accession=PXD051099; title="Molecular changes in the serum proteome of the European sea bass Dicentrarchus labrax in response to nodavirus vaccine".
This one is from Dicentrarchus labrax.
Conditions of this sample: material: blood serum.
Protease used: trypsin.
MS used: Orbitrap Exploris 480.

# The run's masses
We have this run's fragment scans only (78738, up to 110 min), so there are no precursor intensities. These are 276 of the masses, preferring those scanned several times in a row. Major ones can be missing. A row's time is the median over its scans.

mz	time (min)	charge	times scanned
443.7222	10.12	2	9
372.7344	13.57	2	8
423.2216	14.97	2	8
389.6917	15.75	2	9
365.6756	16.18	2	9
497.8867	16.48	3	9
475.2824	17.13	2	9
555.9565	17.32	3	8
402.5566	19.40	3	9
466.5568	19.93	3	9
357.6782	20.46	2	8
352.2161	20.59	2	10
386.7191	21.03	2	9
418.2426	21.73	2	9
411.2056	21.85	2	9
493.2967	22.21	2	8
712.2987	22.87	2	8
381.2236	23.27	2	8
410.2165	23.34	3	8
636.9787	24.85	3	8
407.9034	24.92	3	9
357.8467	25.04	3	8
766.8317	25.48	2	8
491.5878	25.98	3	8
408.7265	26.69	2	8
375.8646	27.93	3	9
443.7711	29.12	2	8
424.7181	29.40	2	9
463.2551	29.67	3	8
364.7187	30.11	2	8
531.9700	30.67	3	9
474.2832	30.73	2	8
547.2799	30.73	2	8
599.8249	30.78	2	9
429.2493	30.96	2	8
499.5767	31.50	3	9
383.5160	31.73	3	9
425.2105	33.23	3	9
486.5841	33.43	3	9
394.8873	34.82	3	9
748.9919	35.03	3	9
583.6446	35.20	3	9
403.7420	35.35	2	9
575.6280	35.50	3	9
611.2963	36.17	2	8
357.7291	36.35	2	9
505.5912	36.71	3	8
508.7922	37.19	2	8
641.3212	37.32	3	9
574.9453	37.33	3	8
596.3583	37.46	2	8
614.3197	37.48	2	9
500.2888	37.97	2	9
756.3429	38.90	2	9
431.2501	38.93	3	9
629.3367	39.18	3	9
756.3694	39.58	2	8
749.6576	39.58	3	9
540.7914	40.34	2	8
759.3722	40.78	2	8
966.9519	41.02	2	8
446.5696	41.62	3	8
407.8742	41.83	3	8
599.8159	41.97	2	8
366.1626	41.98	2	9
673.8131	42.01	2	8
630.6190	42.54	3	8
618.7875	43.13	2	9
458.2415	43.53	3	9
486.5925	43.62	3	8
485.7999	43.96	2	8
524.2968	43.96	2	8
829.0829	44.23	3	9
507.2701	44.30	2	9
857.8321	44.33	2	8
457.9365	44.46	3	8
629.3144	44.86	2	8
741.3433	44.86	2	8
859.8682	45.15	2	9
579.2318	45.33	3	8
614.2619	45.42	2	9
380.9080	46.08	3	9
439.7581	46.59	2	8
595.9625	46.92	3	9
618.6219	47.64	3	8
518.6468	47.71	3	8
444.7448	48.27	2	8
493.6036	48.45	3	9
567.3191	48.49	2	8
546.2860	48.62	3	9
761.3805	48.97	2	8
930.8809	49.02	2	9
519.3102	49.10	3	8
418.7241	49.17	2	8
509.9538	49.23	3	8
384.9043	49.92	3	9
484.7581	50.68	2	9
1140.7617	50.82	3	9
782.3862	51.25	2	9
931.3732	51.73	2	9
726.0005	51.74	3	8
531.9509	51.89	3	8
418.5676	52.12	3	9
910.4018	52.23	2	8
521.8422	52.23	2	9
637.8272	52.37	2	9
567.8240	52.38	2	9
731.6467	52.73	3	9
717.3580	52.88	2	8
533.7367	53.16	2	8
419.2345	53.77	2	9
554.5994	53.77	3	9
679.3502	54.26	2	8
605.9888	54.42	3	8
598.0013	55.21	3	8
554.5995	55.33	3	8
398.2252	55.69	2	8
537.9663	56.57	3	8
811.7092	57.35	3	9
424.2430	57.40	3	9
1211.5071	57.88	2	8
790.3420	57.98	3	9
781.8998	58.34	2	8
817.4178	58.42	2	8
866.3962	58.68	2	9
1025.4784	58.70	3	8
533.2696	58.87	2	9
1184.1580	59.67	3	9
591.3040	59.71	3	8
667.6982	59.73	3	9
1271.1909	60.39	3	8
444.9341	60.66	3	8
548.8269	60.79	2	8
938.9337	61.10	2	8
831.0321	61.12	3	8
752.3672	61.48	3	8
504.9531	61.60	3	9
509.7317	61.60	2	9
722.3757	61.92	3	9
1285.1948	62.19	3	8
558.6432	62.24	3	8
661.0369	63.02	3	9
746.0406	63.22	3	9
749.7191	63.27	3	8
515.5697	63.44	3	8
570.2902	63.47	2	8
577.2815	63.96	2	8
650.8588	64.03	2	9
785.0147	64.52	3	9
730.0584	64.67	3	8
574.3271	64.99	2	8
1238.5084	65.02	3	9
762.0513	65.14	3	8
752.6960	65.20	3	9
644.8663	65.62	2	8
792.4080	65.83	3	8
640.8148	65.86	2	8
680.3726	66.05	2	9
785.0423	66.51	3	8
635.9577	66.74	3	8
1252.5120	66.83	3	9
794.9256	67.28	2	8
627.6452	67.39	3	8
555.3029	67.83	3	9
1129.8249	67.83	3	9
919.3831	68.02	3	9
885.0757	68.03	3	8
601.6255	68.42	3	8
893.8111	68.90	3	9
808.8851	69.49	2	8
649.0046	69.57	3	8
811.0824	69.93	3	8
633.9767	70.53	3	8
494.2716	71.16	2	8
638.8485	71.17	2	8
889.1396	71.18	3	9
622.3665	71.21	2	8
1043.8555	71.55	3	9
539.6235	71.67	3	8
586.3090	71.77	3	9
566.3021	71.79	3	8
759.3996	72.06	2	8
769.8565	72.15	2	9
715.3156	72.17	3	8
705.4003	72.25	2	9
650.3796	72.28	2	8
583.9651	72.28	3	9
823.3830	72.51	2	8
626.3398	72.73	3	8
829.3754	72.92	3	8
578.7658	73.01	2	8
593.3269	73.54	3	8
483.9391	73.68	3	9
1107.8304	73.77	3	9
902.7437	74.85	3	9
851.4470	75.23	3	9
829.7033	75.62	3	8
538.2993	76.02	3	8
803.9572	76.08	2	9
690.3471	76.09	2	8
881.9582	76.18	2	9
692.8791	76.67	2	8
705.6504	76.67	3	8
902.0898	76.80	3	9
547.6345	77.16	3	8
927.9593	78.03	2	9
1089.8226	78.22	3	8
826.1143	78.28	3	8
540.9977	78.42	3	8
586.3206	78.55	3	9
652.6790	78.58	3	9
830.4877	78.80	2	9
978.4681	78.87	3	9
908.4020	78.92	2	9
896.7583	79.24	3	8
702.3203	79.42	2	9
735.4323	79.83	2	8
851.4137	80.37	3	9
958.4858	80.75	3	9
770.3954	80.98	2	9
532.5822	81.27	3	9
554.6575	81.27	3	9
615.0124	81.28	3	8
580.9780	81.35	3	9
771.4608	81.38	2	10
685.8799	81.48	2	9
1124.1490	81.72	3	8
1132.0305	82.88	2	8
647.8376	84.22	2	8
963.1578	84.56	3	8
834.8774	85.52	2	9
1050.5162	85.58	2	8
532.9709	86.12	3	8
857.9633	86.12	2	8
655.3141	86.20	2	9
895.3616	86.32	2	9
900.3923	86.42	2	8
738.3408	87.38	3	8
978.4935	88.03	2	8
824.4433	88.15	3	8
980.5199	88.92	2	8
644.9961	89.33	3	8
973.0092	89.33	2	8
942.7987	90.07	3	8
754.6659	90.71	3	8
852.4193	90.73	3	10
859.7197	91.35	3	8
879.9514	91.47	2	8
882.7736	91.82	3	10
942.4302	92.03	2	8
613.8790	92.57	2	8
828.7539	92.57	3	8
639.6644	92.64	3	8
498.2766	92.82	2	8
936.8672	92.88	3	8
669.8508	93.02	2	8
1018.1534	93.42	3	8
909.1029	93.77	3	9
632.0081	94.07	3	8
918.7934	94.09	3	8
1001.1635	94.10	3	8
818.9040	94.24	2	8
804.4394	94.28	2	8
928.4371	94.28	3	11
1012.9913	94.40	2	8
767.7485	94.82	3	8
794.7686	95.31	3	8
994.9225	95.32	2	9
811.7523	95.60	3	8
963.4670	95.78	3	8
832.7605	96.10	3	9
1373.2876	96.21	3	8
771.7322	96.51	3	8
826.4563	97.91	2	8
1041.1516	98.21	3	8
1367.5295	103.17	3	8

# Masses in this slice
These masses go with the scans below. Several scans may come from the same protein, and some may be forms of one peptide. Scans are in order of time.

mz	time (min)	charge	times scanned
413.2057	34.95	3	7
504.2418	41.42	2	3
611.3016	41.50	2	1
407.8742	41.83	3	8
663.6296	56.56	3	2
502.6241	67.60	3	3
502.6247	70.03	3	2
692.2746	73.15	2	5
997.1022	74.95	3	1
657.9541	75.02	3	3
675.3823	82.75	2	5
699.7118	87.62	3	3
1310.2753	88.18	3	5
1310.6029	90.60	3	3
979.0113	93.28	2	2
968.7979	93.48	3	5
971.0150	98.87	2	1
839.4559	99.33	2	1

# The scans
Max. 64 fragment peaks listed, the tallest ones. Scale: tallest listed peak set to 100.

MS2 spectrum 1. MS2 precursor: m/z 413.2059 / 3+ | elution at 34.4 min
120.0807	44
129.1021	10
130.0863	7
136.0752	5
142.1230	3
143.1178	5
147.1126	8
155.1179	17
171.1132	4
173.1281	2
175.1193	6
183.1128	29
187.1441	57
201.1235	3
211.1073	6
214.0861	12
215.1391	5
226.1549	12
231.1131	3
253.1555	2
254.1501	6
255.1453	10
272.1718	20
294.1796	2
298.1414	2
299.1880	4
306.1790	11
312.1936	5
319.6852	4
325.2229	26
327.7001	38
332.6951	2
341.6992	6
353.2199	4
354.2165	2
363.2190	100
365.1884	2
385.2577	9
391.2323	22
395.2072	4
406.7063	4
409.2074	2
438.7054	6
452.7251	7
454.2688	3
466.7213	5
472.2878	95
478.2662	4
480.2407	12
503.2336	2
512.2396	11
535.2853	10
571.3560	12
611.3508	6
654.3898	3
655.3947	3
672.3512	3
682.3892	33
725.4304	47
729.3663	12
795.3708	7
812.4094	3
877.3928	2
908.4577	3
Labelled peaks: y1 +K (147.1126) | y2 +F (294.1796) | y4 +PS (478.2662) | y5 +G (535.2853) | y6 +H (672.3512) | y7 +G (729.3663) | y7 2+ (365.1884) | y8 2+ +M[Oxidation] (438.7054) | y9 2+ +F (512.2396) | b2 +TI (215.1391) | y1-H2O (129.1021) | y1-NH3 (130.0863) | y8-CH4SO (812.4094) | y8-CH4SO 2+ (406.7063) | y9-CH4SO 2+ (480.2407) | y9-H2O 2+ (503.2336) | a2 (187.1441) | F immonium (120.0807)
Peptide matches:
  TIFM[Oxidation]GHGPSFK: 0.99
Protein: SMB domain-containing protein (A0A8C4NZ37)

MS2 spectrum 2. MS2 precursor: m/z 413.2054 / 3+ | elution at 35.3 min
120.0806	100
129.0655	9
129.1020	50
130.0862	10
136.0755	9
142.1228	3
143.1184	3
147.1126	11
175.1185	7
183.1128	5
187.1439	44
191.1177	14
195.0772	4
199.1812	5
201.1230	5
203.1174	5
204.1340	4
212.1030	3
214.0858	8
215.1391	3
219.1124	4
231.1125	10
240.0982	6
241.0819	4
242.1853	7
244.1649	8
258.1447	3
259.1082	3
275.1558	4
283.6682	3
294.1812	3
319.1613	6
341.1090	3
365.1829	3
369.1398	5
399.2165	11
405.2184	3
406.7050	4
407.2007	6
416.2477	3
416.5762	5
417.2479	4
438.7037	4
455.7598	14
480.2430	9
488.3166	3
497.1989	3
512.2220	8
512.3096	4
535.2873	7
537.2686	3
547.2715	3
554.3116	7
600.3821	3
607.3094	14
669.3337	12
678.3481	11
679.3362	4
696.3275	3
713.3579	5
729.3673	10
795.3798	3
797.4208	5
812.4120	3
The same precursor as scan 1. Recurring here: scan 1's b2, y1, y2, y5, y7 and y8 2+.
Labelled peaks: y1 +K (147.1126) | y2 +F (294.1812) | y5 +GPS (535.2873) | y7 +GH (729.3673) | y8 2+ +M[Oxidation] (438.7037) | b2 +TI (215.1391) | y1-H2O (129.1020) | y1-NH3 (130.0862) | y8-CH4SO 2+ (406.7050) | a2 (187.1439) | prec-H2O 3+ (407.2007) | F immonium (120.0806)
Peptide matches:
  TIFM[Oxidation]GHGPSFK: 0.99
Protein: SMB domain-containing protein (A0A8C4NZ37)

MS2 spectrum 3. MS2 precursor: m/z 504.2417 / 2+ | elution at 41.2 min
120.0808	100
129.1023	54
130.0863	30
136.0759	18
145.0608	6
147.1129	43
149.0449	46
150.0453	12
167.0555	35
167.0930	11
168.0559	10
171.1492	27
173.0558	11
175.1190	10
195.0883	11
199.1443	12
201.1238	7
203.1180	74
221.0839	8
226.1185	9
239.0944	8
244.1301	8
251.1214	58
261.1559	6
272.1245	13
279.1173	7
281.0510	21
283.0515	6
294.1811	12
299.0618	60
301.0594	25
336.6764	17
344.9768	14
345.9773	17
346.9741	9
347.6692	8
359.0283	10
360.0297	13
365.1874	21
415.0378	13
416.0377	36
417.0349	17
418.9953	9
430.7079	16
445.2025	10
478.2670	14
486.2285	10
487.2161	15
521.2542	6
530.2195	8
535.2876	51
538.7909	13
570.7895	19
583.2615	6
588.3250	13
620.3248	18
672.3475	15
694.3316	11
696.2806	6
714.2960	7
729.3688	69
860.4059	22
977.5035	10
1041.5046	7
Compared with scan 2, this peptide measures about 230.13 Da lighter. The peaks in common include that scan's y1, y2, y5 and y7.
Labelled peaks: y1 +K (147.1129) | y2 +F (294.1811) | y4 +PS (478.2670) | y5 +G (535.2876) | y6 +H (672.3475) | y6 2+ (336.6764) | y7 +G (729.3688) | y7 2+ (365.1874) | y8 +M (860.4059) | y8 2+ (430.7079) | b2 +FM (279.1173) | b5 +GHG (530.2195) | b7 +PS (714.2960) | y1-H2O (129.1023) | y1-NH3 (130.0863) | a2 (251.1214) | F immonium (120.0808)
Peptide matches:
  FMGHGPSFK: 0.99
Protein: SMB domain-containing protein (A0A8C4NZ37)

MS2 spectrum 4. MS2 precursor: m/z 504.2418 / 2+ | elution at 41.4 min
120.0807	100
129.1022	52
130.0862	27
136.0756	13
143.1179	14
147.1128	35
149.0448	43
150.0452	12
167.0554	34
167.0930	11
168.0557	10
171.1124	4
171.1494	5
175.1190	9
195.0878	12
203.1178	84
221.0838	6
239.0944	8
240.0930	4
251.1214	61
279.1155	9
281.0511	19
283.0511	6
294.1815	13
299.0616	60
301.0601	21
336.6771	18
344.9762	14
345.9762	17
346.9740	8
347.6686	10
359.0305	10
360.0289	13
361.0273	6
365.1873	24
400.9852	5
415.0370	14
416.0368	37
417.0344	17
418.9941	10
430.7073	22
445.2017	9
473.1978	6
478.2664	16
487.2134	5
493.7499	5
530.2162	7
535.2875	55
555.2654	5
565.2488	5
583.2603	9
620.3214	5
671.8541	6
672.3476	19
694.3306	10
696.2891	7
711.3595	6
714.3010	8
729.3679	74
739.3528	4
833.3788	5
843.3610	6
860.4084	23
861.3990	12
Same precursor as scan 3 and at about the same time. The peaks in common include that scan's y4, y5, y6, y6 2+, y7, y7 2+, y8 and y8 2+.
Labelled peaks: y1 +K (147.1128) | y2 +F (294.1815) | y4 +PS (478.2664) | y5 +G (535.2875) | y6 +H (672.3476) | y6 2+ (336.6771) | y7 +G (729.3679) | y7 2+ (365.1873) | y8 +M (860.4084) | y8 2+ (430.7073) | b2 +FM (279.1155) | b4 +GH (473.1978) | b5 +G (530.2162) | b7 +PS (714.3010) | y1-H2O (129.1022) | y1-NH3 (130.0862) | y7-H2O (711.3595) | b7-H2O (696.2891) | b8-H2O (843.3610) | a2 (251.1214) | a4 (445.2017) | int. GH-CO (167.0930) | int. GH (195.0878) | F immonium (120.0807)
Peptide matches:
  FMGHGPSFK: 0.99
Protein: SMB domain-containing protein (A0A8C4NZ37)

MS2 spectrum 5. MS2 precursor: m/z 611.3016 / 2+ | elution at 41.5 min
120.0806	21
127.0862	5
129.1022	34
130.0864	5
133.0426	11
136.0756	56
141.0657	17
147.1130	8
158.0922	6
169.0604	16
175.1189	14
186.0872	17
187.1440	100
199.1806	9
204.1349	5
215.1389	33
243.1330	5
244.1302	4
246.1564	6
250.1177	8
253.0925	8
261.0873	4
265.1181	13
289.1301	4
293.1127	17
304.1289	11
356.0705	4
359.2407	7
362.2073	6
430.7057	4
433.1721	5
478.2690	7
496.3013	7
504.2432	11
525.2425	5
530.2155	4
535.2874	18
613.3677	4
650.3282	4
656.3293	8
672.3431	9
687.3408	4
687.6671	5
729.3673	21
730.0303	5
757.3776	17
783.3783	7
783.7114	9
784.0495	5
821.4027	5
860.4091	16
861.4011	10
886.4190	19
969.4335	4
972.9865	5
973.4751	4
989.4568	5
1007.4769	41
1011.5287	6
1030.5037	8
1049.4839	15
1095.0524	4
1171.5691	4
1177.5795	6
Against scan 2, this peptide measures about 16.01 Da lighter. The peaks in common include scan 2's b2, y1, y5 and y7. Moved by the same mass, divided by the ion's charge: that scan's y8 2+ to 430.7057.
Labelled peaks: y1 +K (147.1130) | y4 +PSF (478.2690) | y5 +G (535.2874) | y6 +H (672.3431) | y7 +G (729.3673) | y8 +M (860.4091) | y8 2+ (430.7057) | y9 +F (1007.4769) | y9 2+ (504.2432) | b2 +TI (215.1389) | b3 +F (362.2073) | y1-H2O (129.1022) | y1-NH3 (130.0864) | y9-H2O (989.4568) | a2 (187.1440) | F immonium (120.0806)
Peptide matches:
  TIFMGHGPSFK: 0.90
Protein: SMB domain-containing protein (A0A8C4NZ37)

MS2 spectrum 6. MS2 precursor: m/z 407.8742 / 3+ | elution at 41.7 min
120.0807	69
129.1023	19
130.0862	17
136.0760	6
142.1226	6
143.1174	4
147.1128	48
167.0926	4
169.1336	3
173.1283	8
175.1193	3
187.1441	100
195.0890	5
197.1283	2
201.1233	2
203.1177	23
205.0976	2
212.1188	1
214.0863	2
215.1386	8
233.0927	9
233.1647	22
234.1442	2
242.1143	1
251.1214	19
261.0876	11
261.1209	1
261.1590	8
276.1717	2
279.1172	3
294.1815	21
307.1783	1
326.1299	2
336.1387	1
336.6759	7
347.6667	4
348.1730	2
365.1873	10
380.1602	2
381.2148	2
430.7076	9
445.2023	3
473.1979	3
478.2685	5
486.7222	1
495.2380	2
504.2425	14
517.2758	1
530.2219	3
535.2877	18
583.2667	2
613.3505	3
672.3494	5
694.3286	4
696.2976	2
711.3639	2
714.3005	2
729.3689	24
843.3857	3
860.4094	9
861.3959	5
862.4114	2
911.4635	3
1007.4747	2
The same neutral mass as scan 5, at another charge and at about the same time. The peaks in common include that scan's y4, y5, y6, y7, y8, y8 2+, y9 and y9 2+.
Labelled peaks: y1 +K (147.1128) | y2 +F (294.1815) | y3 +S (381.2148) | y4 +P (478.2685) | y5 +G (535.2877) | y6 +H (672.3494) | y6 2+ (336.6759) | y7 +G (729.3689) | y7 2+ (365.1873) | y8 +M (860.4094) | y8 2+ (430.7076) | y9 +F (1007.4747) | y9 2+ (504.2425) | b2 +TI (215.1386) | y1-H2O (129.1023) | y1-NH3 (130.0862) | y2-H2O (276.1717) | y5-H2O (517.2758) | y7-H2O (711.3639) | y8-NH3 (843.3857) | y9-H2O 2+ (495.2380) | b2-H2O (197.1283) | a2 (187.1441) | int. GH-CO (167.0926) | int. GH (195.0890) | int. IF-CO (233.1647) | int. GPS (242.1143) | int. FM-CO (251.1214) | int. IF (261.1590) | int. FM (279.1172) | int. MGH (326.1299) | int. FMG (336.1387) | int. FMGH (473.1979) | F immonium (120.0807)
Peptide matches:
  TIFMGHGPSFK: 0.99
Protein: SMB domain-containing protein (A0A8C4NZ37)

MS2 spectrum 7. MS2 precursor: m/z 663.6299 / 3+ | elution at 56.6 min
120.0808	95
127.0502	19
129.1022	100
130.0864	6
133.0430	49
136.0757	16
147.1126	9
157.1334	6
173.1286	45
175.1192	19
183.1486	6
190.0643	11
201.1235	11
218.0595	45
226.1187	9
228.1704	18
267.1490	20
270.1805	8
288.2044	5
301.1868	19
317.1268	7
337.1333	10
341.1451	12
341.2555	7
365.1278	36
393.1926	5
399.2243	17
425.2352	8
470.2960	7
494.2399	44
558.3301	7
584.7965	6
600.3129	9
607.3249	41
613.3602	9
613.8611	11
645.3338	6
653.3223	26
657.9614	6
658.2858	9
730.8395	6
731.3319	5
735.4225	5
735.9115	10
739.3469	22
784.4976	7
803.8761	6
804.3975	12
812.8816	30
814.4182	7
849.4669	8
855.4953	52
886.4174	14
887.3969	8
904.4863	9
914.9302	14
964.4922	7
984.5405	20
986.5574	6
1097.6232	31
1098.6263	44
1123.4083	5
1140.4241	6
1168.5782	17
Labelled peaks: y1 +R (175.1192) | y3 +SM (393.1926) | y4 +T (494.2399) | y5 +I (607.3249) | y6 +K (735.4225) | y7 +N (849.4669) | y7 2+ (425.2352) | y8 +D (964.4922) | y10 +GF (1168.5782) | y10 2+ (584.7965) | y11 2+ +H (653.3223) | y13 2+ +GD (739.3469) | y14 2+ +F (812.8816) | y15 2+ +F (886.4174) | y16 2+ +G (914.9302) | b2 +C[Carbamidomethyl]G (218.0595) | b3 +F (365.1278) | b10 (1140.4241) | y13-NH3 2+ (730.8395) | y14-H2O 2+ (803.8761) | a1 (133.0430) | a2 (190.0643) | a3 (337.1333) | prec-NH3 3+ (657.9614) | F immonium (120.0808)
Peptide matches:
  C[Carbamidomethyl]GFFGDHGFDNKITSMR: 0.99
Protein: SMB domain-containing protein (A0A8C4NZ37)

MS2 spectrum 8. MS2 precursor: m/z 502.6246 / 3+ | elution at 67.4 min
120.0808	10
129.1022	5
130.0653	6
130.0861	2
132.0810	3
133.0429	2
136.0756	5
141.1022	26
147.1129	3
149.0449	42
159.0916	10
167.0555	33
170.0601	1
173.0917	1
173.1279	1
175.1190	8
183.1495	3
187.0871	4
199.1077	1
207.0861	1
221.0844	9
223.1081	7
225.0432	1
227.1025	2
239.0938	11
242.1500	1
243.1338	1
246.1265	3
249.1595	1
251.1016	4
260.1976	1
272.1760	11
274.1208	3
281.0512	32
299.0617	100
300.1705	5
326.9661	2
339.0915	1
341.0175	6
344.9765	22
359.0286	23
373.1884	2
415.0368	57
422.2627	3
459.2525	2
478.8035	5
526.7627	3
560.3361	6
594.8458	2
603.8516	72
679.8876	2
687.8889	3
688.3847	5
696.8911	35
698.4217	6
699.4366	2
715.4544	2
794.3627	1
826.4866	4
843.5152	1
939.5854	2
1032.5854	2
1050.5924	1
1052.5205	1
Labelled peaks: y1 +R (175.1190) | y6 (715.4544) | y7 +Q (843.5152) | y7 2+ (422.2627) | y8 2+ +L (478.8035) | y9 2+ +Y (560.3361) | y10 2+ +S (603.8516) | y11 2+ +W (696.8911) | b2 +IW (300.1705) | y7-NH3 (826.4866) | y10-H2O 2+ (594.8458) | y11-H2O 2+ (687.8889) | y11-NH3 2+ (688.3847) | a2 (272.1760) | Y immonium (136.0756) | W immonium (159.0916)
Peptide matches:
  IWSYLQGTLLRR: 0.99
Protein: SMB domain-containing protein (A0A8C4NZ37)

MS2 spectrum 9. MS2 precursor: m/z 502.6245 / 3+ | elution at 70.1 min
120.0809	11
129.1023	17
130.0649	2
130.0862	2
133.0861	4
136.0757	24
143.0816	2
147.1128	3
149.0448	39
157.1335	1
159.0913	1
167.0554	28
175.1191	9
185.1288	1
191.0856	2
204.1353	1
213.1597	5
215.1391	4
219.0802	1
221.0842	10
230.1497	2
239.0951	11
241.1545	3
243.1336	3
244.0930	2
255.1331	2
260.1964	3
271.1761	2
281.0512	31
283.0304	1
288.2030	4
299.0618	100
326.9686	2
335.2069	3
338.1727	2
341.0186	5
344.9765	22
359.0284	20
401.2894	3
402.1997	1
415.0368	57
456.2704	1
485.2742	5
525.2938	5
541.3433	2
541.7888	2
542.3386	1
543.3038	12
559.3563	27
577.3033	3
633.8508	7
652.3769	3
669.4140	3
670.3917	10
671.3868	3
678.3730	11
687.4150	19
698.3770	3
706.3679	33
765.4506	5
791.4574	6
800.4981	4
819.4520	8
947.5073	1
Labelled peaks: y1 +R (175.1191) | y2 +L (288.2030) | y3 +L (401.2894) | y5 +GT (559.3563) | y6 +Q (687.4150) | y7 +L (800.4981) | b3 +RIW (456.2704) | b4 +S (543.3038) | b5 +Y (706.3679) | b6 +L (819.4520) | b7 +Q (947.5073) | y2-NH3 (271.1761) | y5-H2O (541.3433) | y6-NH3 (670.3917) | y6-H2O 2+ (335.2069) | b4-H2O (525.2938) | a5 (678.3730) | a6 (791.4574) | Y immonium (136.0757) | W immonium (159.0913)
Peptide matches:
  RIWSYLQGTLLR: 0.99
Protein: SMB domain-containing protein (A0A8C4NZ37)

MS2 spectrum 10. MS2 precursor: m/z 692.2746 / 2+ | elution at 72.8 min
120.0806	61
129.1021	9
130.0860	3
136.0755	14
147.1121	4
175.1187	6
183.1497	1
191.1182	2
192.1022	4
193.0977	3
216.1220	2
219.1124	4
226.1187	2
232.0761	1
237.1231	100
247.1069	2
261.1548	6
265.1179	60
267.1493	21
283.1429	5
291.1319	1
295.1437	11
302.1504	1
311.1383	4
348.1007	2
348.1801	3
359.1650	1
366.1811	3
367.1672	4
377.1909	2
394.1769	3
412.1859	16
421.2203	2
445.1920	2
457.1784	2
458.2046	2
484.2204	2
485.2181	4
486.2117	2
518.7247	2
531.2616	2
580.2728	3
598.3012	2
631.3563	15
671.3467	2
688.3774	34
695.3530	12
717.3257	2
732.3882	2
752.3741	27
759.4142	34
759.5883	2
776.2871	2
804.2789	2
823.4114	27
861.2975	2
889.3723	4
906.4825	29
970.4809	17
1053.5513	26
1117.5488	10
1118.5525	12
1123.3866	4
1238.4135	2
Labelled peaks: y1 +K (147.1121) | y2 +N (261.1548) | y5 +GFD (580.2728) | y6 +H (717.3257) | y6 2+ (359.1650) | y8 +GD (889.3723) | y8 2+ (445.1920) | y9 2+ +F (518.7247) | b3 +C[Pyro-carbamidomethyl]GF (348.1007) | b7 (804.2789) | b8 +G (861.2975) | b10 +FD (1123.3866) | y1-H2O (129.1021) | y1-NH3 (130.0860) | F immonium (120.0806)
Peptide matches:
  C[Pyro-carbamidomethyl]GFFGDHGFDNK: 0.40
  other: 0.60
Protein: SMB domain-containing protein (A0A8C4NZ37), if the peptide is right

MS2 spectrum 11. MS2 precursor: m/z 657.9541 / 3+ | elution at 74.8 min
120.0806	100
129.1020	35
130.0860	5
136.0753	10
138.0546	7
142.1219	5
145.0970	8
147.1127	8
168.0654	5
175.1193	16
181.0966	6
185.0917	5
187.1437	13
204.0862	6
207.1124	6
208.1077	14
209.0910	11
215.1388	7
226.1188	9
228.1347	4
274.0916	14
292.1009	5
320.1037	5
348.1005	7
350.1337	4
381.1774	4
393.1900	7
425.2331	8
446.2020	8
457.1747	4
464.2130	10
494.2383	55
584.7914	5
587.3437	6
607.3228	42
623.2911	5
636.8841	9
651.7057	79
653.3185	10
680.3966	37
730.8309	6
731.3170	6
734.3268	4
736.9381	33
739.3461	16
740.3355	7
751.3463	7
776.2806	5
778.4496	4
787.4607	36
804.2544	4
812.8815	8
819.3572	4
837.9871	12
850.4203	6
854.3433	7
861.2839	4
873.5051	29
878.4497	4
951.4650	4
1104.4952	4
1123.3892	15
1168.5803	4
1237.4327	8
Relative to scan 7, this peptide measures about 17.03 Da lighter. The peaks in common include that scan's y4, y5, y7 2+, y10, y10 2+, y11 2+, y13 2+ and y14 2+. Shifted by that mass: scan 7's b3 to 348.1005, b10 to 1123.3892.
Labelled peaks: y1 +R (175.1193) | y3 +SM (393.1900) | y4 +T (494.2383) | y5 +I (607.3228) | y7 2+ +NK (425.2331) | y10 +GFD (1168.5803) | y10 2+ (584.7914) | y11 2+ +H (653.3185) | y13 2+ +GD (739.3461) | y14 2+ +F (812.8815) | b3 +C[Pyro-carbamidomethyl]GF (348.1005) | b10 (1123.3892) | b11 +N (1237.4327) | y13-NH3 2+ (730.8309) | a3 (320.1037) | F immonium (120.0806)
Peptide matches:
  C[Pyro-carbamidomethyl]GFFGDHGFDNKITSMR: 0.70
  other: 0.30
Protein: SMB domain-containing protein (A0A8C4NZ37), if the peptide is right

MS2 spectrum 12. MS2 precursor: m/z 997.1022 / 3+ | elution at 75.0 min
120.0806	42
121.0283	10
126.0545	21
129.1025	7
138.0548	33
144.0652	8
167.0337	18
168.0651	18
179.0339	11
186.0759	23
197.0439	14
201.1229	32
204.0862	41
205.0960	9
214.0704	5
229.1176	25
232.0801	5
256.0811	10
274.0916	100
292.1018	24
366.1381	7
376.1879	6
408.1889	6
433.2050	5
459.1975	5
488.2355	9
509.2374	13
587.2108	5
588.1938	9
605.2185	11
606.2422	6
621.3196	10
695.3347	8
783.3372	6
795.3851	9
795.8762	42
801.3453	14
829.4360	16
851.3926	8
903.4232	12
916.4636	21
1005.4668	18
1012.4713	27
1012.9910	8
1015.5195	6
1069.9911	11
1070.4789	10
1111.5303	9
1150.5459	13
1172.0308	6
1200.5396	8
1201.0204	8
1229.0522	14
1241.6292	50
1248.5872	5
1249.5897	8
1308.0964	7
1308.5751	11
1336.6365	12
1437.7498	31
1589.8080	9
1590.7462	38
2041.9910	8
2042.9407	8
Labelled peaks: -
Peptide matches: unidentified

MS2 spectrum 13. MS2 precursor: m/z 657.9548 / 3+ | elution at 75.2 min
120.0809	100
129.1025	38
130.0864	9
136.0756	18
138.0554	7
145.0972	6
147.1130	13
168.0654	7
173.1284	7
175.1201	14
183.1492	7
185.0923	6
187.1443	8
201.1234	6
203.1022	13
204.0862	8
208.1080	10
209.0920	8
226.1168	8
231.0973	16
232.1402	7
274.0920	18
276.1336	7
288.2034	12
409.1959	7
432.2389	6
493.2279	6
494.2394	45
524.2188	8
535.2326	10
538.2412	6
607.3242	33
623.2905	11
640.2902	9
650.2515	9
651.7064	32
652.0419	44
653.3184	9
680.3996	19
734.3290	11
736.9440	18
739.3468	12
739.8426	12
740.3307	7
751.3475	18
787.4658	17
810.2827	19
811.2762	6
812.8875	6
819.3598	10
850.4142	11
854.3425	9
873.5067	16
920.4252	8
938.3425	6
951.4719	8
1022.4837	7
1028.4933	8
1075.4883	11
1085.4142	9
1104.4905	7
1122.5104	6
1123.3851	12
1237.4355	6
Against scan 7, the neutral mass is about 17.03 Da lighter. The peaks in common include that scan's y1, y4, y5, y11 2+, y13 2+ and y14 2+. Shifted by that mass: that scan's b10 to 1123.3851.
Labelled peaks: y1 +R (175.1201) | y4 +TSM (494.2394) | y5 +I (607.3242) | y11 2+ (653.3184) | y13 2+ +GD (739.3468) | y14 2+ +F (812.8875) | b10 (1123.3851) | b11 +N (1237.4355) | F immonium (120.0809) | y13 2+ iso1 (739.8426)
Peptide matches:
  C[Pyro-carbamidomethyl]GFFGDHGFDNKITSMR: 0.70
  other: 0.30
Protein: SMB domain-containing protein (A0A8C4NZ37), if the peptide is right

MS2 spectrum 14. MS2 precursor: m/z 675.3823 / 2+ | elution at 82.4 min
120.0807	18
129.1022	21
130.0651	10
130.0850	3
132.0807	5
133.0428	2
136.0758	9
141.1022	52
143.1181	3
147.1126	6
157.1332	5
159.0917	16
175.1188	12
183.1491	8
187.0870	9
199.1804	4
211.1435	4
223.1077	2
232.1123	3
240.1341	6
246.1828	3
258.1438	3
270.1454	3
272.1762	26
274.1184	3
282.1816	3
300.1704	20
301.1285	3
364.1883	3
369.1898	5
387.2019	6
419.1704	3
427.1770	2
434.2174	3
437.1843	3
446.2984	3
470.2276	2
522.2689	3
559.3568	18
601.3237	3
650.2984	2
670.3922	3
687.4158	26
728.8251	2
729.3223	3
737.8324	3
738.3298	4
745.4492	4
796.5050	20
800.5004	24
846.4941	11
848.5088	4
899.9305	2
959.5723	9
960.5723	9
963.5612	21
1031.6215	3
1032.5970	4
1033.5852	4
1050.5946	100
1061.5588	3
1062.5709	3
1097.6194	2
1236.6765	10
Against scan 9, the neutral mass is about 156.10 Da lighter. Shared peaks include that scan's y1, y5, y6 and y7. Shifted by that mass: scan 9's b3 to 300.1704 (b2 here), b4 to 387.2019 (b3 here).
Labelled peaks: y1 +R (175.1188) | y5 (559.3568) | y6 +Q (687.4158) | y7 +L (800.5004) | y8 +Y (963.5612) | y9 +S (1050.5946) | y10 +W (1236.6765) | b2 +IW (300.1704) | b3 +S (387.2019) | b9 (1062.5709) | y6-NH3 (670.3922) | b3-H2O (369.1898) | a2 (272.1762) | int. WS (274.1184) | int. SYL (364.1883) | int. WSY-H2O (419.1704) | int. WSY (437.1843) | Y immonium (136.0758) | W immonium (159.0917)
Peptide matches:
  IWSYLQGTLLR: 0.99
Protein: SMB domain-containing protein (A0A8C4NZ37)
Probably mixed in: EKVKETFQAITDALSLVK, 3+, precursor 674.05. Ions: y1 (147.1126) | y2 (246.1828) | b2 (258.1438) | y4 (446.2984) | y7 (745.4492) | y8 (846.4941) | y9 (959.5723) | b9 (1061.5588)

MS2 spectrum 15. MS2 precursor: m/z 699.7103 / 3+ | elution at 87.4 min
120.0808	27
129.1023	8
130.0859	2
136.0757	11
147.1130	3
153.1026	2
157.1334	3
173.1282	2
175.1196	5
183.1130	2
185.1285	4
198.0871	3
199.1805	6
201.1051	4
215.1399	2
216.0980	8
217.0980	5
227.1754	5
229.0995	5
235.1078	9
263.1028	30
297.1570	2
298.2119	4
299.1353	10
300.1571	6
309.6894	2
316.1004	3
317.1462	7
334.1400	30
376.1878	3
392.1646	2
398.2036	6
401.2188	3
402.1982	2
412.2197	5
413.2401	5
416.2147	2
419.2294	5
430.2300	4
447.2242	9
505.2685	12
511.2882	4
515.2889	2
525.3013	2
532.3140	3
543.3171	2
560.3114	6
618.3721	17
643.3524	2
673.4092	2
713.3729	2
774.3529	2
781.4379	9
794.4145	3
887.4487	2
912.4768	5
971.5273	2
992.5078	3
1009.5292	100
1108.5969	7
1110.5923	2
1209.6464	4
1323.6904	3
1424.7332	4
Labelled peaks: y1 +R (175.1196) | y5 (618.3721) | y5 2+ (309.6894) | y6 +Y (781.4379) | y7 +M (912.4768) | y8 +P (1009.5292) | y8 2+ (505.2685) | y9 +V (1108.5969) | y10 +T (1209.6464) | y11 +N (1323.6904) | y12 +T (1424.7332) | b2 +FD (263.1028) | b3 +A (334.1400) | b4 +L (447.2242) | b5 +L (560.3114) | y8-NH3 (992.5078) | b9-H2O (971.5273) | a2 (235.1078) | a4 (419.2294) | a5 (532.3140) | int. AL-CO (157.1334) | int. AL (185.1285) | int. TN-H2O (198.0871) | int. LL-CO (199.1805) | int. PM-CO (201.1051) | int. IT (215.1399) | int. TN (216.0980) | int. LL (227.1754) | int. PM (229.0995) | int. ALL (298.2119) | int. TNT-H2O (299.1353) | int. DAL (300.1571) | int. TNT (317.1462) | int. PMY (392.1646) | int. NTVP (412.2197) | int. DALL (413.2401) | int. TNTV (416.2147) | int. ITNT (430.2300) | F immonium (120.0808) | Y immonium (136.0757)
Peptide matches:
  FDALLITNTVPMYPAFKR: 0.99
Protein: SMB domain-containing protein (A0A8C4NZ37)

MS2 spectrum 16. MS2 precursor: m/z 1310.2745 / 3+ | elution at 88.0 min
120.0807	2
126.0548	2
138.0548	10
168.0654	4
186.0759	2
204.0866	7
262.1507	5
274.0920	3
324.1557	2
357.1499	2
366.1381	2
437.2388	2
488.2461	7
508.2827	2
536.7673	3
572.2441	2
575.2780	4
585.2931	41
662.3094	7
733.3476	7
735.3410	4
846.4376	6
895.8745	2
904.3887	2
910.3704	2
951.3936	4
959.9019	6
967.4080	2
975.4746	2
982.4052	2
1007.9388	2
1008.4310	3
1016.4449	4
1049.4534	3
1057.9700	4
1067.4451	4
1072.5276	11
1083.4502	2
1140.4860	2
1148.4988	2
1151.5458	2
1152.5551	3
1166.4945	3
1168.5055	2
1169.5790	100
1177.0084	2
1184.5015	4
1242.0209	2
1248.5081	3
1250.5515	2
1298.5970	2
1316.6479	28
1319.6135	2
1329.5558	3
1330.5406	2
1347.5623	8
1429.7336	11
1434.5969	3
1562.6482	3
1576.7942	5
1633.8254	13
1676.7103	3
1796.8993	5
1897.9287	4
Labelled peaks: y2 +SR (262.1507) | y4 +PE (488.2461) | y5 +S (575.2780) | y6 +S (662.3094) | y7 +A (733.3476) | y8 +L (846.4376) | y9 +E (975.4746) | y10 +P (1072.5276) | y10 2+ (536.7673) | y11 +P (1169.5790) | y11 2+ (585.2931) | y12 +F (1316.6479) | y13 +L (1429.7336) | y14 +F (1576.7942) | y15 +G (1633.8254) | y16 +Y (1796.8993) | y17 +T (1897.9287) | b7 (735.3410) | b9 +SC[Carbamidomethyl] (982.4052) | b10 +T (1083.4502) | b11 +T (1184.5015) | b12 +Y (1347.5623) | b13 +S (1434.5969) | b14 +Q (1562.6482) | b15 +N (1676.7103) | b16 2+ +N (895.8745) | b17 2+ +Q (959.9019) | b18 2+ +L (1016.4449) | b20 2+ +TY (1148.4988) | b21 2+ +G (1177.0084) | b22 2+ +F (1250.5515) | y11-NH3 (1152.5551) | b11-H2O (1166.4945) | b12-H2O (1329.5558) | b12-NH3 (1330.5406) | b17-NH3 2+ (951.3936) | b18-NH3 2+ (1007.9388) | b19-H2O 2+ (1057.9700) | b21-NH3 2+ (1168.5055) | b22-NH3 2+ (1242.0209) | int. PPE (324.1557) | int. QNN (357.1499) | int. PPEL (437.2388) | F immonium (120.0807)
Peptide matches:
  VPADHSQSC[Carbamidomethyl]TTYSQNNQLTYGFLFPPELASSPESR: 0.99
Protein: SMB domain-containing protein (A0A8C4NZ37)

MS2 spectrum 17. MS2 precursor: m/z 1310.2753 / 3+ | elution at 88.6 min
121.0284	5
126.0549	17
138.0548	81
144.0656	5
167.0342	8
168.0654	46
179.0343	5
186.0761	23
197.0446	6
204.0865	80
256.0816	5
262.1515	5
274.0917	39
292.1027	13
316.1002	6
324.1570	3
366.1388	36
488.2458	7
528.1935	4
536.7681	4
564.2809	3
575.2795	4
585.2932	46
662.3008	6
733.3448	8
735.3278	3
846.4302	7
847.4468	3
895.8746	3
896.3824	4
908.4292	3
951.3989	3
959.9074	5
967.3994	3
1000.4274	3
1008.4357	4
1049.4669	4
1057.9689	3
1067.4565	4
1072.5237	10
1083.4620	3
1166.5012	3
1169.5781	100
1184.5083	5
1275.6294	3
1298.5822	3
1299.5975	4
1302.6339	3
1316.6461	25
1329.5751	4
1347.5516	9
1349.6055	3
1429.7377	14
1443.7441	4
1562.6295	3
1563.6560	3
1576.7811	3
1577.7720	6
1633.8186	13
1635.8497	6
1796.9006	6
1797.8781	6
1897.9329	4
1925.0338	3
The same precursor as scan 16. Recurring here: that scan's y11, y11 2+, y12, y13, y14, y15, y16 and y17.
Labelled peaks: y2 +SR (262.1515) | y4 +PE (488.2458) | y5 +S (575.2795) | y6 +S (662.3008) | y7 +A (733.3448) | y8 +L (846.4302) | y10 +PE (1072.5237) | y10 2+ (536.7681) | y11 +P (1169.5781) | y11 2+ (585.2932) | y12 +F (1316.6461) | y13 +L (1429.7377) | y14 +F (1576.7811) | y15 +G (1633.8186) | y16 +Y (1796.9006) | y17 +T (1897.9329) | b7 (735.3278) | b10 +SC[Carbamidomethyl]T (1083.4620) | b11 +T (1184.5083) | b12 +Y (1347.5516) | b14 +SQ (1562.6295) | b16 2+ +NN (895.8746) | b17 2+ +Q (959.9074) | y12-NH3 (1299.5975) | b11-H2O (1166.5012) | b12-H2O (1329.5751) | b17-NH3 2+ (951.3989) | b19-H2O 2+ (1057.9689) | b23-NH3 2+ (1298.5822) | int. PPE (324.1570) | b16 2+ iso1 (896.3824) | y14 iso1 (1577.7720)
Peptide matches:
  VPADHSQSC[Carbamidomethyl]TTYSQNNQLTYGFLFPPELASSPESR: 0.99
Protein: SMB domain-containing protein (A0A8C4NZ37)

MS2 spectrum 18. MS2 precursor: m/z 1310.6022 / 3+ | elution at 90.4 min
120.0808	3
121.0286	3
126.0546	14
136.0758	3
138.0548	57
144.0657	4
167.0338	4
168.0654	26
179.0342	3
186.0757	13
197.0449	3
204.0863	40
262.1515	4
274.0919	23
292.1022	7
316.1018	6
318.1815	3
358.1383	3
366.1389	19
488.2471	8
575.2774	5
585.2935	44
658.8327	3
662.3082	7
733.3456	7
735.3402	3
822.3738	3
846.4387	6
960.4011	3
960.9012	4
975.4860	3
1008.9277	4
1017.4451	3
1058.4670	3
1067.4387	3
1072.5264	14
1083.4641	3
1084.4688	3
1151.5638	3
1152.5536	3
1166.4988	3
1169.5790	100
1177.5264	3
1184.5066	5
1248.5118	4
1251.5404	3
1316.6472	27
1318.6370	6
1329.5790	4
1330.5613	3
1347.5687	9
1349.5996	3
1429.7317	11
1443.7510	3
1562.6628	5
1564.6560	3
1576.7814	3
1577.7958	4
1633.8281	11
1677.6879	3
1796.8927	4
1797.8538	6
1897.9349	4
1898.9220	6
Relative to scan 17, the neutral mass is about 0.98 Da heavier. The peaks in common include that scan's y11, y11 2+, y12, y13, y14, y15, y16 and y17. Moved by the same mass, divided by the ion's charge: that scan's b17 2+ to 960.4011.
Labelled peaks: y2 +SR (262.1515) | y4 +PE (488.2471) | y5 +S (575.2774) | y6 +S (662.3082) | y7 +A (733.3456) | y8 +L (846.4387) | y9 +E (975.4860) | y10 +P (1072.5264) | y11 +P (1169.5790) | y11 2+ (585.2935) | y12 +F (1316.6472) | y12 2+ (658.8327) | y13 +L (1429.7317) | y14 +F (1576.7814) | y15 +G (1633.8281) | y16 +Y (1796.8927) | y17 +T (1897.9349) | b7 (735.3402) | b8 +S (822.3738) | b10 +C[Carbamidomethyl]T (1083.4641) | b11 +T (1184.5066) | b12 +Y (1347.5687) | b14 +SQ (1562.6628) | b15 +N[Deamidated] (1677.6879) | b17 2+ +NQ (960.4011) | b21 2+ (1177.5264) | y11-H2O (1151.5638) | y11-NH3 (1152.5536) | b11-H2O (1166.4988) | b12-H2O (1329.5790) | b12-NH3 (1330.5613) | b19-H2O 2+ (1058.4670) | int. GFL (318.1815) | int. QN[Deamidated]N (358.1383) | F immonium (120.0808) | Y immonium (136.0758) | b17 2+ iso1 (960.9012) | b10 iso1 (1084.4688) | y14 iso1 (1577.7958)
Peptide matches:
  VPADHSQSC[Carbamidomethyl]TTYSQN[Deamidated]NQLTYGFLFPPELASSPESR: 0.75
  VPADHSQSC[Carbamidomethyl]TTYSQNN[Deamidated]QLTYGFLFPPELASSPESR: 0.10
  VPADHSQSC[Carbamidomethyl]TTYSQ[Deamidated]NNQLTYGFLFPPELASSPESR: 0.05
  VPADHSQSC[Carbamidomethyl]TTYSQNNQ[Deamidated]LTYGFLFPPELASSPESR: 0.05
Protein: SMB domain-containing protein (A0A8C4NZ37)

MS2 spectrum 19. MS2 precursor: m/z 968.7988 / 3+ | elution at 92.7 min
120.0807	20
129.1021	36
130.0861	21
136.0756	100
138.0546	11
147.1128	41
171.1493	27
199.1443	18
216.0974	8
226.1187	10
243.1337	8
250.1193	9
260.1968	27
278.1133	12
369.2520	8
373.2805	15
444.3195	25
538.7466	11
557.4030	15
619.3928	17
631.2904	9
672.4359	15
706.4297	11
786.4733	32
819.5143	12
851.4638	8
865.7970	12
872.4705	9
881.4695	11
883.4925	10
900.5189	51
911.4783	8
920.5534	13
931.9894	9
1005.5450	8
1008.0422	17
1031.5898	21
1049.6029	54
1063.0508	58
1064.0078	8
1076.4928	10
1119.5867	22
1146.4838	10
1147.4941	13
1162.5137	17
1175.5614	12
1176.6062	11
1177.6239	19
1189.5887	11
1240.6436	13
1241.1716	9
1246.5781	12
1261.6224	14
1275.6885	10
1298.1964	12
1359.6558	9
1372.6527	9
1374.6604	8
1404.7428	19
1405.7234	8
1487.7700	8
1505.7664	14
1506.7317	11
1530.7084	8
Labelled peaks: -
Peptide matches: no confident match

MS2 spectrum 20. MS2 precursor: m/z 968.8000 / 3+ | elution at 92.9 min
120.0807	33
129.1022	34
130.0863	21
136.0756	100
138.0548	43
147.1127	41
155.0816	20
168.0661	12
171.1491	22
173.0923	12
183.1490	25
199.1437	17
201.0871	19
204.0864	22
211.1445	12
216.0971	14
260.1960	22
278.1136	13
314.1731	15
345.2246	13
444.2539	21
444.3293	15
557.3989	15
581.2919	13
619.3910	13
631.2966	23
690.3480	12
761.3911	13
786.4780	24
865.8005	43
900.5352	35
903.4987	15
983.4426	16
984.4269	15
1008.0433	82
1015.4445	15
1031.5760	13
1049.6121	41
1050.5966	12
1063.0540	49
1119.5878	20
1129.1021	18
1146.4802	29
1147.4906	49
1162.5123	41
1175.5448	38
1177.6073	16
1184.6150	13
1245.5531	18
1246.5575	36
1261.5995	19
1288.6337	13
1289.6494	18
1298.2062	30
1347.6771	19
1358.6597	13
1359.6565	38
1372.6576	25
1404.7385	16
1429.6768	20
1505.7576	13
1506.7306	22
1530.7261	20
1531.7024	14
Labelled peaks: y3 +GLR (345.2246) | y8 (1015.4445) | y11 +PIF (1372.6576) | y12 +G (1429.6768) | y13 +T (1530.7261) | b10 (1162.5123) | b11 2+ +V (631.2966) | F immonium (120.0807) | Y immonium (136.0756)
Peptide matches:
  RYAEENN[Deamidated]GINVLTGPIFDYNYDGLR: 0.50
  RYAEENNGIN[Deamidated]VLTGPIFDYNYDGLR: 0.10
  RYAEEN[Deamidated]NGINVLTGPIFDYNYDGLR: 0.10
  other: 0.30
Protein: SMB domain-containing protein (A0A8C4NZ37), if the peptide is right

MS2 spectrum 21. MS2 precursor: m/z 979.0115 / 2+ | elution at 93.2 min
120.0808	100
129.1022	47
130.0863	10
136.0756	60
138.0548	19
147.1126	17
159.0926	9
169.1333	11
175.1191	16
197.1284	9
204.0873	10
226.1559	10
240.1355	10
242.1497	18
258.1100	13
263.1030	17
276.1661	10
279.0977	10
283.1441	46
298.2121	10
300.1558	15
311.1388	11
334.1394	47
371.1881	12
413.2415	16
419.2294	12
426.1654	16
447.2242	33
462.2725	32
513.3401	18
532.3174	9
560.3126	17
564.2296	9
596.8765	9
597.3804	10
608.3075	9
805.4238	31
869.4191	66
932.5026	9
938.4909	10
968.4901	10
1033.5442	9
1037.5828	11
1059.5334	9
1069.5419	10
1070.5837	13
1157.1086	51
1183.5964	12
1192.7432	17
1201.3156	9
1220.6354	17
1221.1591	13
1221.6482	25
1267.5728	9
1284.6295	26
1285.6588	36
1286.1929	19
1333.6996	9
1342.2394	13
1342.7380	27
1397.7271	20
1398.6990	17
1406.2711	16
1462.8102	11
Against scan 15, this peptide measures about 140.10 Da lighter. Recurring here: that scan's b2, b3, b4 and b5. Moved by the same mass: scan 15's y8 to 869.4191 (y7 here), y9 to 968.4901 (y8 here), y10 to 1069.5419 (y9 here), y11 to 1183.5964 (y10 here), y12 to 1284.6295 (y11 here).
Labelled peaks: y1 +K (147.1126) | y4 +PAF (462.2725) | y7 +PM[Oxidation]Y (869.4191) | y8 +V (968.4901) | y9 +T (1069.5419) | y10 +N (1183.5964) | y11 +T (1284.6295) | y12 +I (1397.7271) | b2 +FD (263.1030) | b3 +A (334.1394) | b4 +L (447.2242) | b5 +L (560.3126) | y1-H2O (129.1022) | y1-NH3 (130.0863) | y5-NH3 (608.3075) | y7-CH4SO (805.4238) | y11-CH4SO (1220.6354) | b10-H2O (1070.5837) | a4 (419.2294) | a5 (532.3174) | int. ALL (298.2121) | int. DAL (300.1558) | int. DALL (413.2415) | F immonium (120.0808) | Y immonium (136.0756) | y11-CH4SO iso1 (1221.6482)
Peptide matches:
  FDALLITNTVPM[Oxidation]YPAFK: 0.99
Protein: SMB domain-containing protein (A0A8C4NZ37)

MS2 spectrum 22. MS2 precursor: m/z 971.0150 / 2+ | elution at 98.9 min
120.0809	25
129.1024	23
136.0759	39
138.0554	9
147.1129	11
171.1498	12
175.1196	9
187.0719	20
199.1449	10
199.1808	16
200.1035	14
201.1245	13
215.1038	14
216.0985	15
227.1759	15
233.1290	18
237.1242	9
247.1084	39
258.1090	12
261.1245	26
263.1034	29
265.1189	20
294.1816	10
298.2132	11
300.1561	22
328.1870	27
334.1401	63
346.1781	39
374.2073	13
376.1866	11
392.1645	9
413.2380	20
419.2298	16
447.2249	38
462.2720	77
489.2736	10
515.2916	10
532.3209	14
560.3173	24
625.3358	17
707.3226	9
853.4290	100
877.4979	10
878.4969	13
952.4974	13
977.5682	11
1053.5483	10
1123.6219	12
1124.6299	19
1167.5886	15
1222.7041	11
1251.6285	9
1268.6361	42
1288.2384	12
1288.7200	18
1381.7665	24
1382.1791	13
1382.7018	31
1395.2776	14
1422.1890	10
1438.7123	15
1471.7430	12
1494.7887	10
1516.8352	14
Against scan 21, the neutral mass is about 15.99 Da lighter. The peaks in common include that scan's b2, b3, b4, y1 and y4. Moved by the same mass: scan 21's y7 to 853.4290, y8 to 952.4974, y9 to 1053.5483, y10 to 1167.5886, y11 to 1268.6361.
Labelled peaks: y1 +K (147.1129) | y2 +F (294.1816) | y4 +PA (462.2720) | y5 +Y (625.3358) | y7 +PM (853.4290) | y8 +V (952.4974) | y9 +T (1053.5483) | y10 +N (1167.5886) | y11 +T (1268.6361) | b2 +FD (263.1034) | b3 +A (334.1401) | b4 +L (447.2249) | y1-H2O (129.1024) | a4 (419.2298) | int. DA (187.0719) | int. LL-CO (199.1808) | int. TV (201.1245) | int. TN (216.0985) | int. LL (227.1759) | int. YP-CO (233.1290) | int. YP (261.1245) | int. ALL (298.2132) | int. DAL (300.1561) | int. PMY (392.1645) | int. DALL (413.2380) | int. PMYPAF (707.3226) | F immonium (120.0809) | Y immonium (136.0759)
Peptide matches:
  FDALLITNTVPMYPAFK: 0.99
Protein: SMB domain-containing protein (A0A8C4NZ37)

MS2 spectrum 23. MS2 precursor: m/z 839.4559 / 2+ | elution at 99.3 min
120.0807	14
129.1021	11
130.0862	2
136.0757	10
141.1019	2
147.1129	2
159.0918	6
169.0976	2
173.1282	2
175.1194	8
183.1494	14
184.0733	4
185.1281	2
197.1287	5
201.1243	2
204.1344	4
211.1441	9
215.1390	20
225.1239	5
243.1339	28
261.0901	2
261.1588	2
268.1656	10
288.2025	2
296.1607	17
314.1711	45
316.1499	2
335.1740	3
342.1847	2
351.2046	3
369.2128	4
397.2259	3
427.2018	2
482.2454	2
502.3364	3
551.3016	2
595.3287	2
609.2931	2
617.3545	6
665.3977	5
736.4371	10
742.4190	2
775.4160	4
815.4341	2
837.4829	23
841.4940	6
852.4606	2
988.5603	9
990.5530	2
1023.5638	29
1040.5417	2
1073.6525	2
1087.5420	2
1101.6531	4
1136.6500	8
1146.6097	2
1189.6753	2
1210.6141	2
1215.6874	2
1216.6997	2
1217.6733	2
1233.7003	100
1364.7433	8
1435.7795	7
Labelled peaks: y1 +R (175.1194) | y2 +L (288.2025) | y4 +TL (502.3364) | y5 +Y (665.3977) | y6 +A (736.4371) | y7 +T (837.4829) | y8 +W (1023.5638) | y9 +L (1136.6500) | y10 +P (1233.7003) | y10 2+ (617.3545) | y11 +M (1364.7433) | y12 +A (1435.7795) | b2 +EL (243.1339) | b3 +A (314.1711) | y10-H2O (1215.6874) | b2-H2O (225.1239) | b3-H2O (296.1607) | b4-H2O (427.2018) | a2 (215.1390) | int. PL-CO (183.1494) | int. LA (185.1281) | int. PL (211.1441) | int. MPL (342.1847) | int. PLW (397.2259) | Y immonium (136.0757) | W immonium (159.0918) | y10-H2O iso1 (1216.6997)
Peptide matches:
  ELAMPLWTAYTLLR: 0.99
Protein: SMB domain-containing protein (A0A8C4NZ37)

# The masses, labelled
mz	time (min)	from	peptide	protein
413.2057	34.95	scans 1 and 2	TIFM[Oxidation]GHGPSFK	SMB domain-containing protein (A0A8C4NZ37)
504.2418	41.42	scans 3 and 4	FMGHGPSFK	SMB domain-containing protein (A0A8C4NZ37)
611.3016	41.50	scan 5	TIFMGHGPSFK	SMB domain-containing protein (A0A8C4NZ37)
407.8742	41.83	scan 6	TIFMGHGPSFK	SMB domain-containing protein (A0A8C4NZ37)
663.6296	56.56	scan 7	C[Carbamidomethyl]GFFGDHGFDNKITSMR	SMB domain-containing protein (A0A8C4NZ37)
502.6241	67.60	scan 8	IWSYLQGTLLRR	SMB domain-containing protein (A0A8C4NZ37)
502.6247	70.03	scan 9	RIWSYLQGTLLR	SMB domain-containing protein (A0A8C4NZ37)
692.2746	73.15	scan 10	C[Pyro-carbamidomethyl]GFFGDHGFDNK (only a guess)	SMB domain-containing protein (A0A8C4NZ37), if the peptide is right
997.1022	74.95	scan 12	unlabelled	-
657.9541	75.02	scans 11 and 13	C[Pyro-carbamidomethyl]GFFGDHGFDNKITSMR (uncertain)	SMB domain-containing protein (A0A8C4NZ37), if the peptide is right
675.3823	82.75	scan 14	IWSYLQGTLLR	SMB domain-containing protein (A0A8C4NZ37)
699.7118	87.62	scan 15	FDALLITNTVPMYPAFKR	SMB domain-containing protein (A0A8C4NZ37)
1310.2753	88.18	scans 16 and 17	VPADHSQSC[Carbamidomethyl]TTYSQNNQLTYGFLFPPELASSPESR	SMB domain-containing protein (A0A8C4NZ37)
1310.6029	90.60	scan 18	VPADHSQSC[Carbamidomethyl]TTYSQN[Deamidated]NQLTYGFLFPPELASSPESR (site uncertain)	SMB domain-containing protein (A0A8C4NZ37)
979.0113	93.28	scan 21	FDALLITNTVPM[Oxidation]YPAFK	SMB domain-containing protein (A0A8C4NZ37)
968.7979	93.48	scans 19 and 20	RYAEENN[Deamidated]GINVLTGPIFDYNYDGLR (uncertain)	SMB domain-containing protein (A0A8C4NZ37), if the peptide is right
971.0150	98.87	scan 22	FDALLITNTVPMYPAFK	SMB domain-containing protein (A0A8C4NZ37)
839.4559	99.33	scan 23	ELAMPLWTAYTLLR	SMB domain-containing protein (A0A8C4NZ37)

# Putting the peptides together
- Scans 1, 2, 3, 4, 5, 6, 7, 8, 9, 14, 15, 16, 17, 18, 21, 22 and 23: 10 peptides of SMB domain-containing protein (A0A8C4NZ37). These scans cover residues 545-572, 701-714 and 737-801 of its 940 residues. Scans 10, 11, 13 and 20 may belong here too.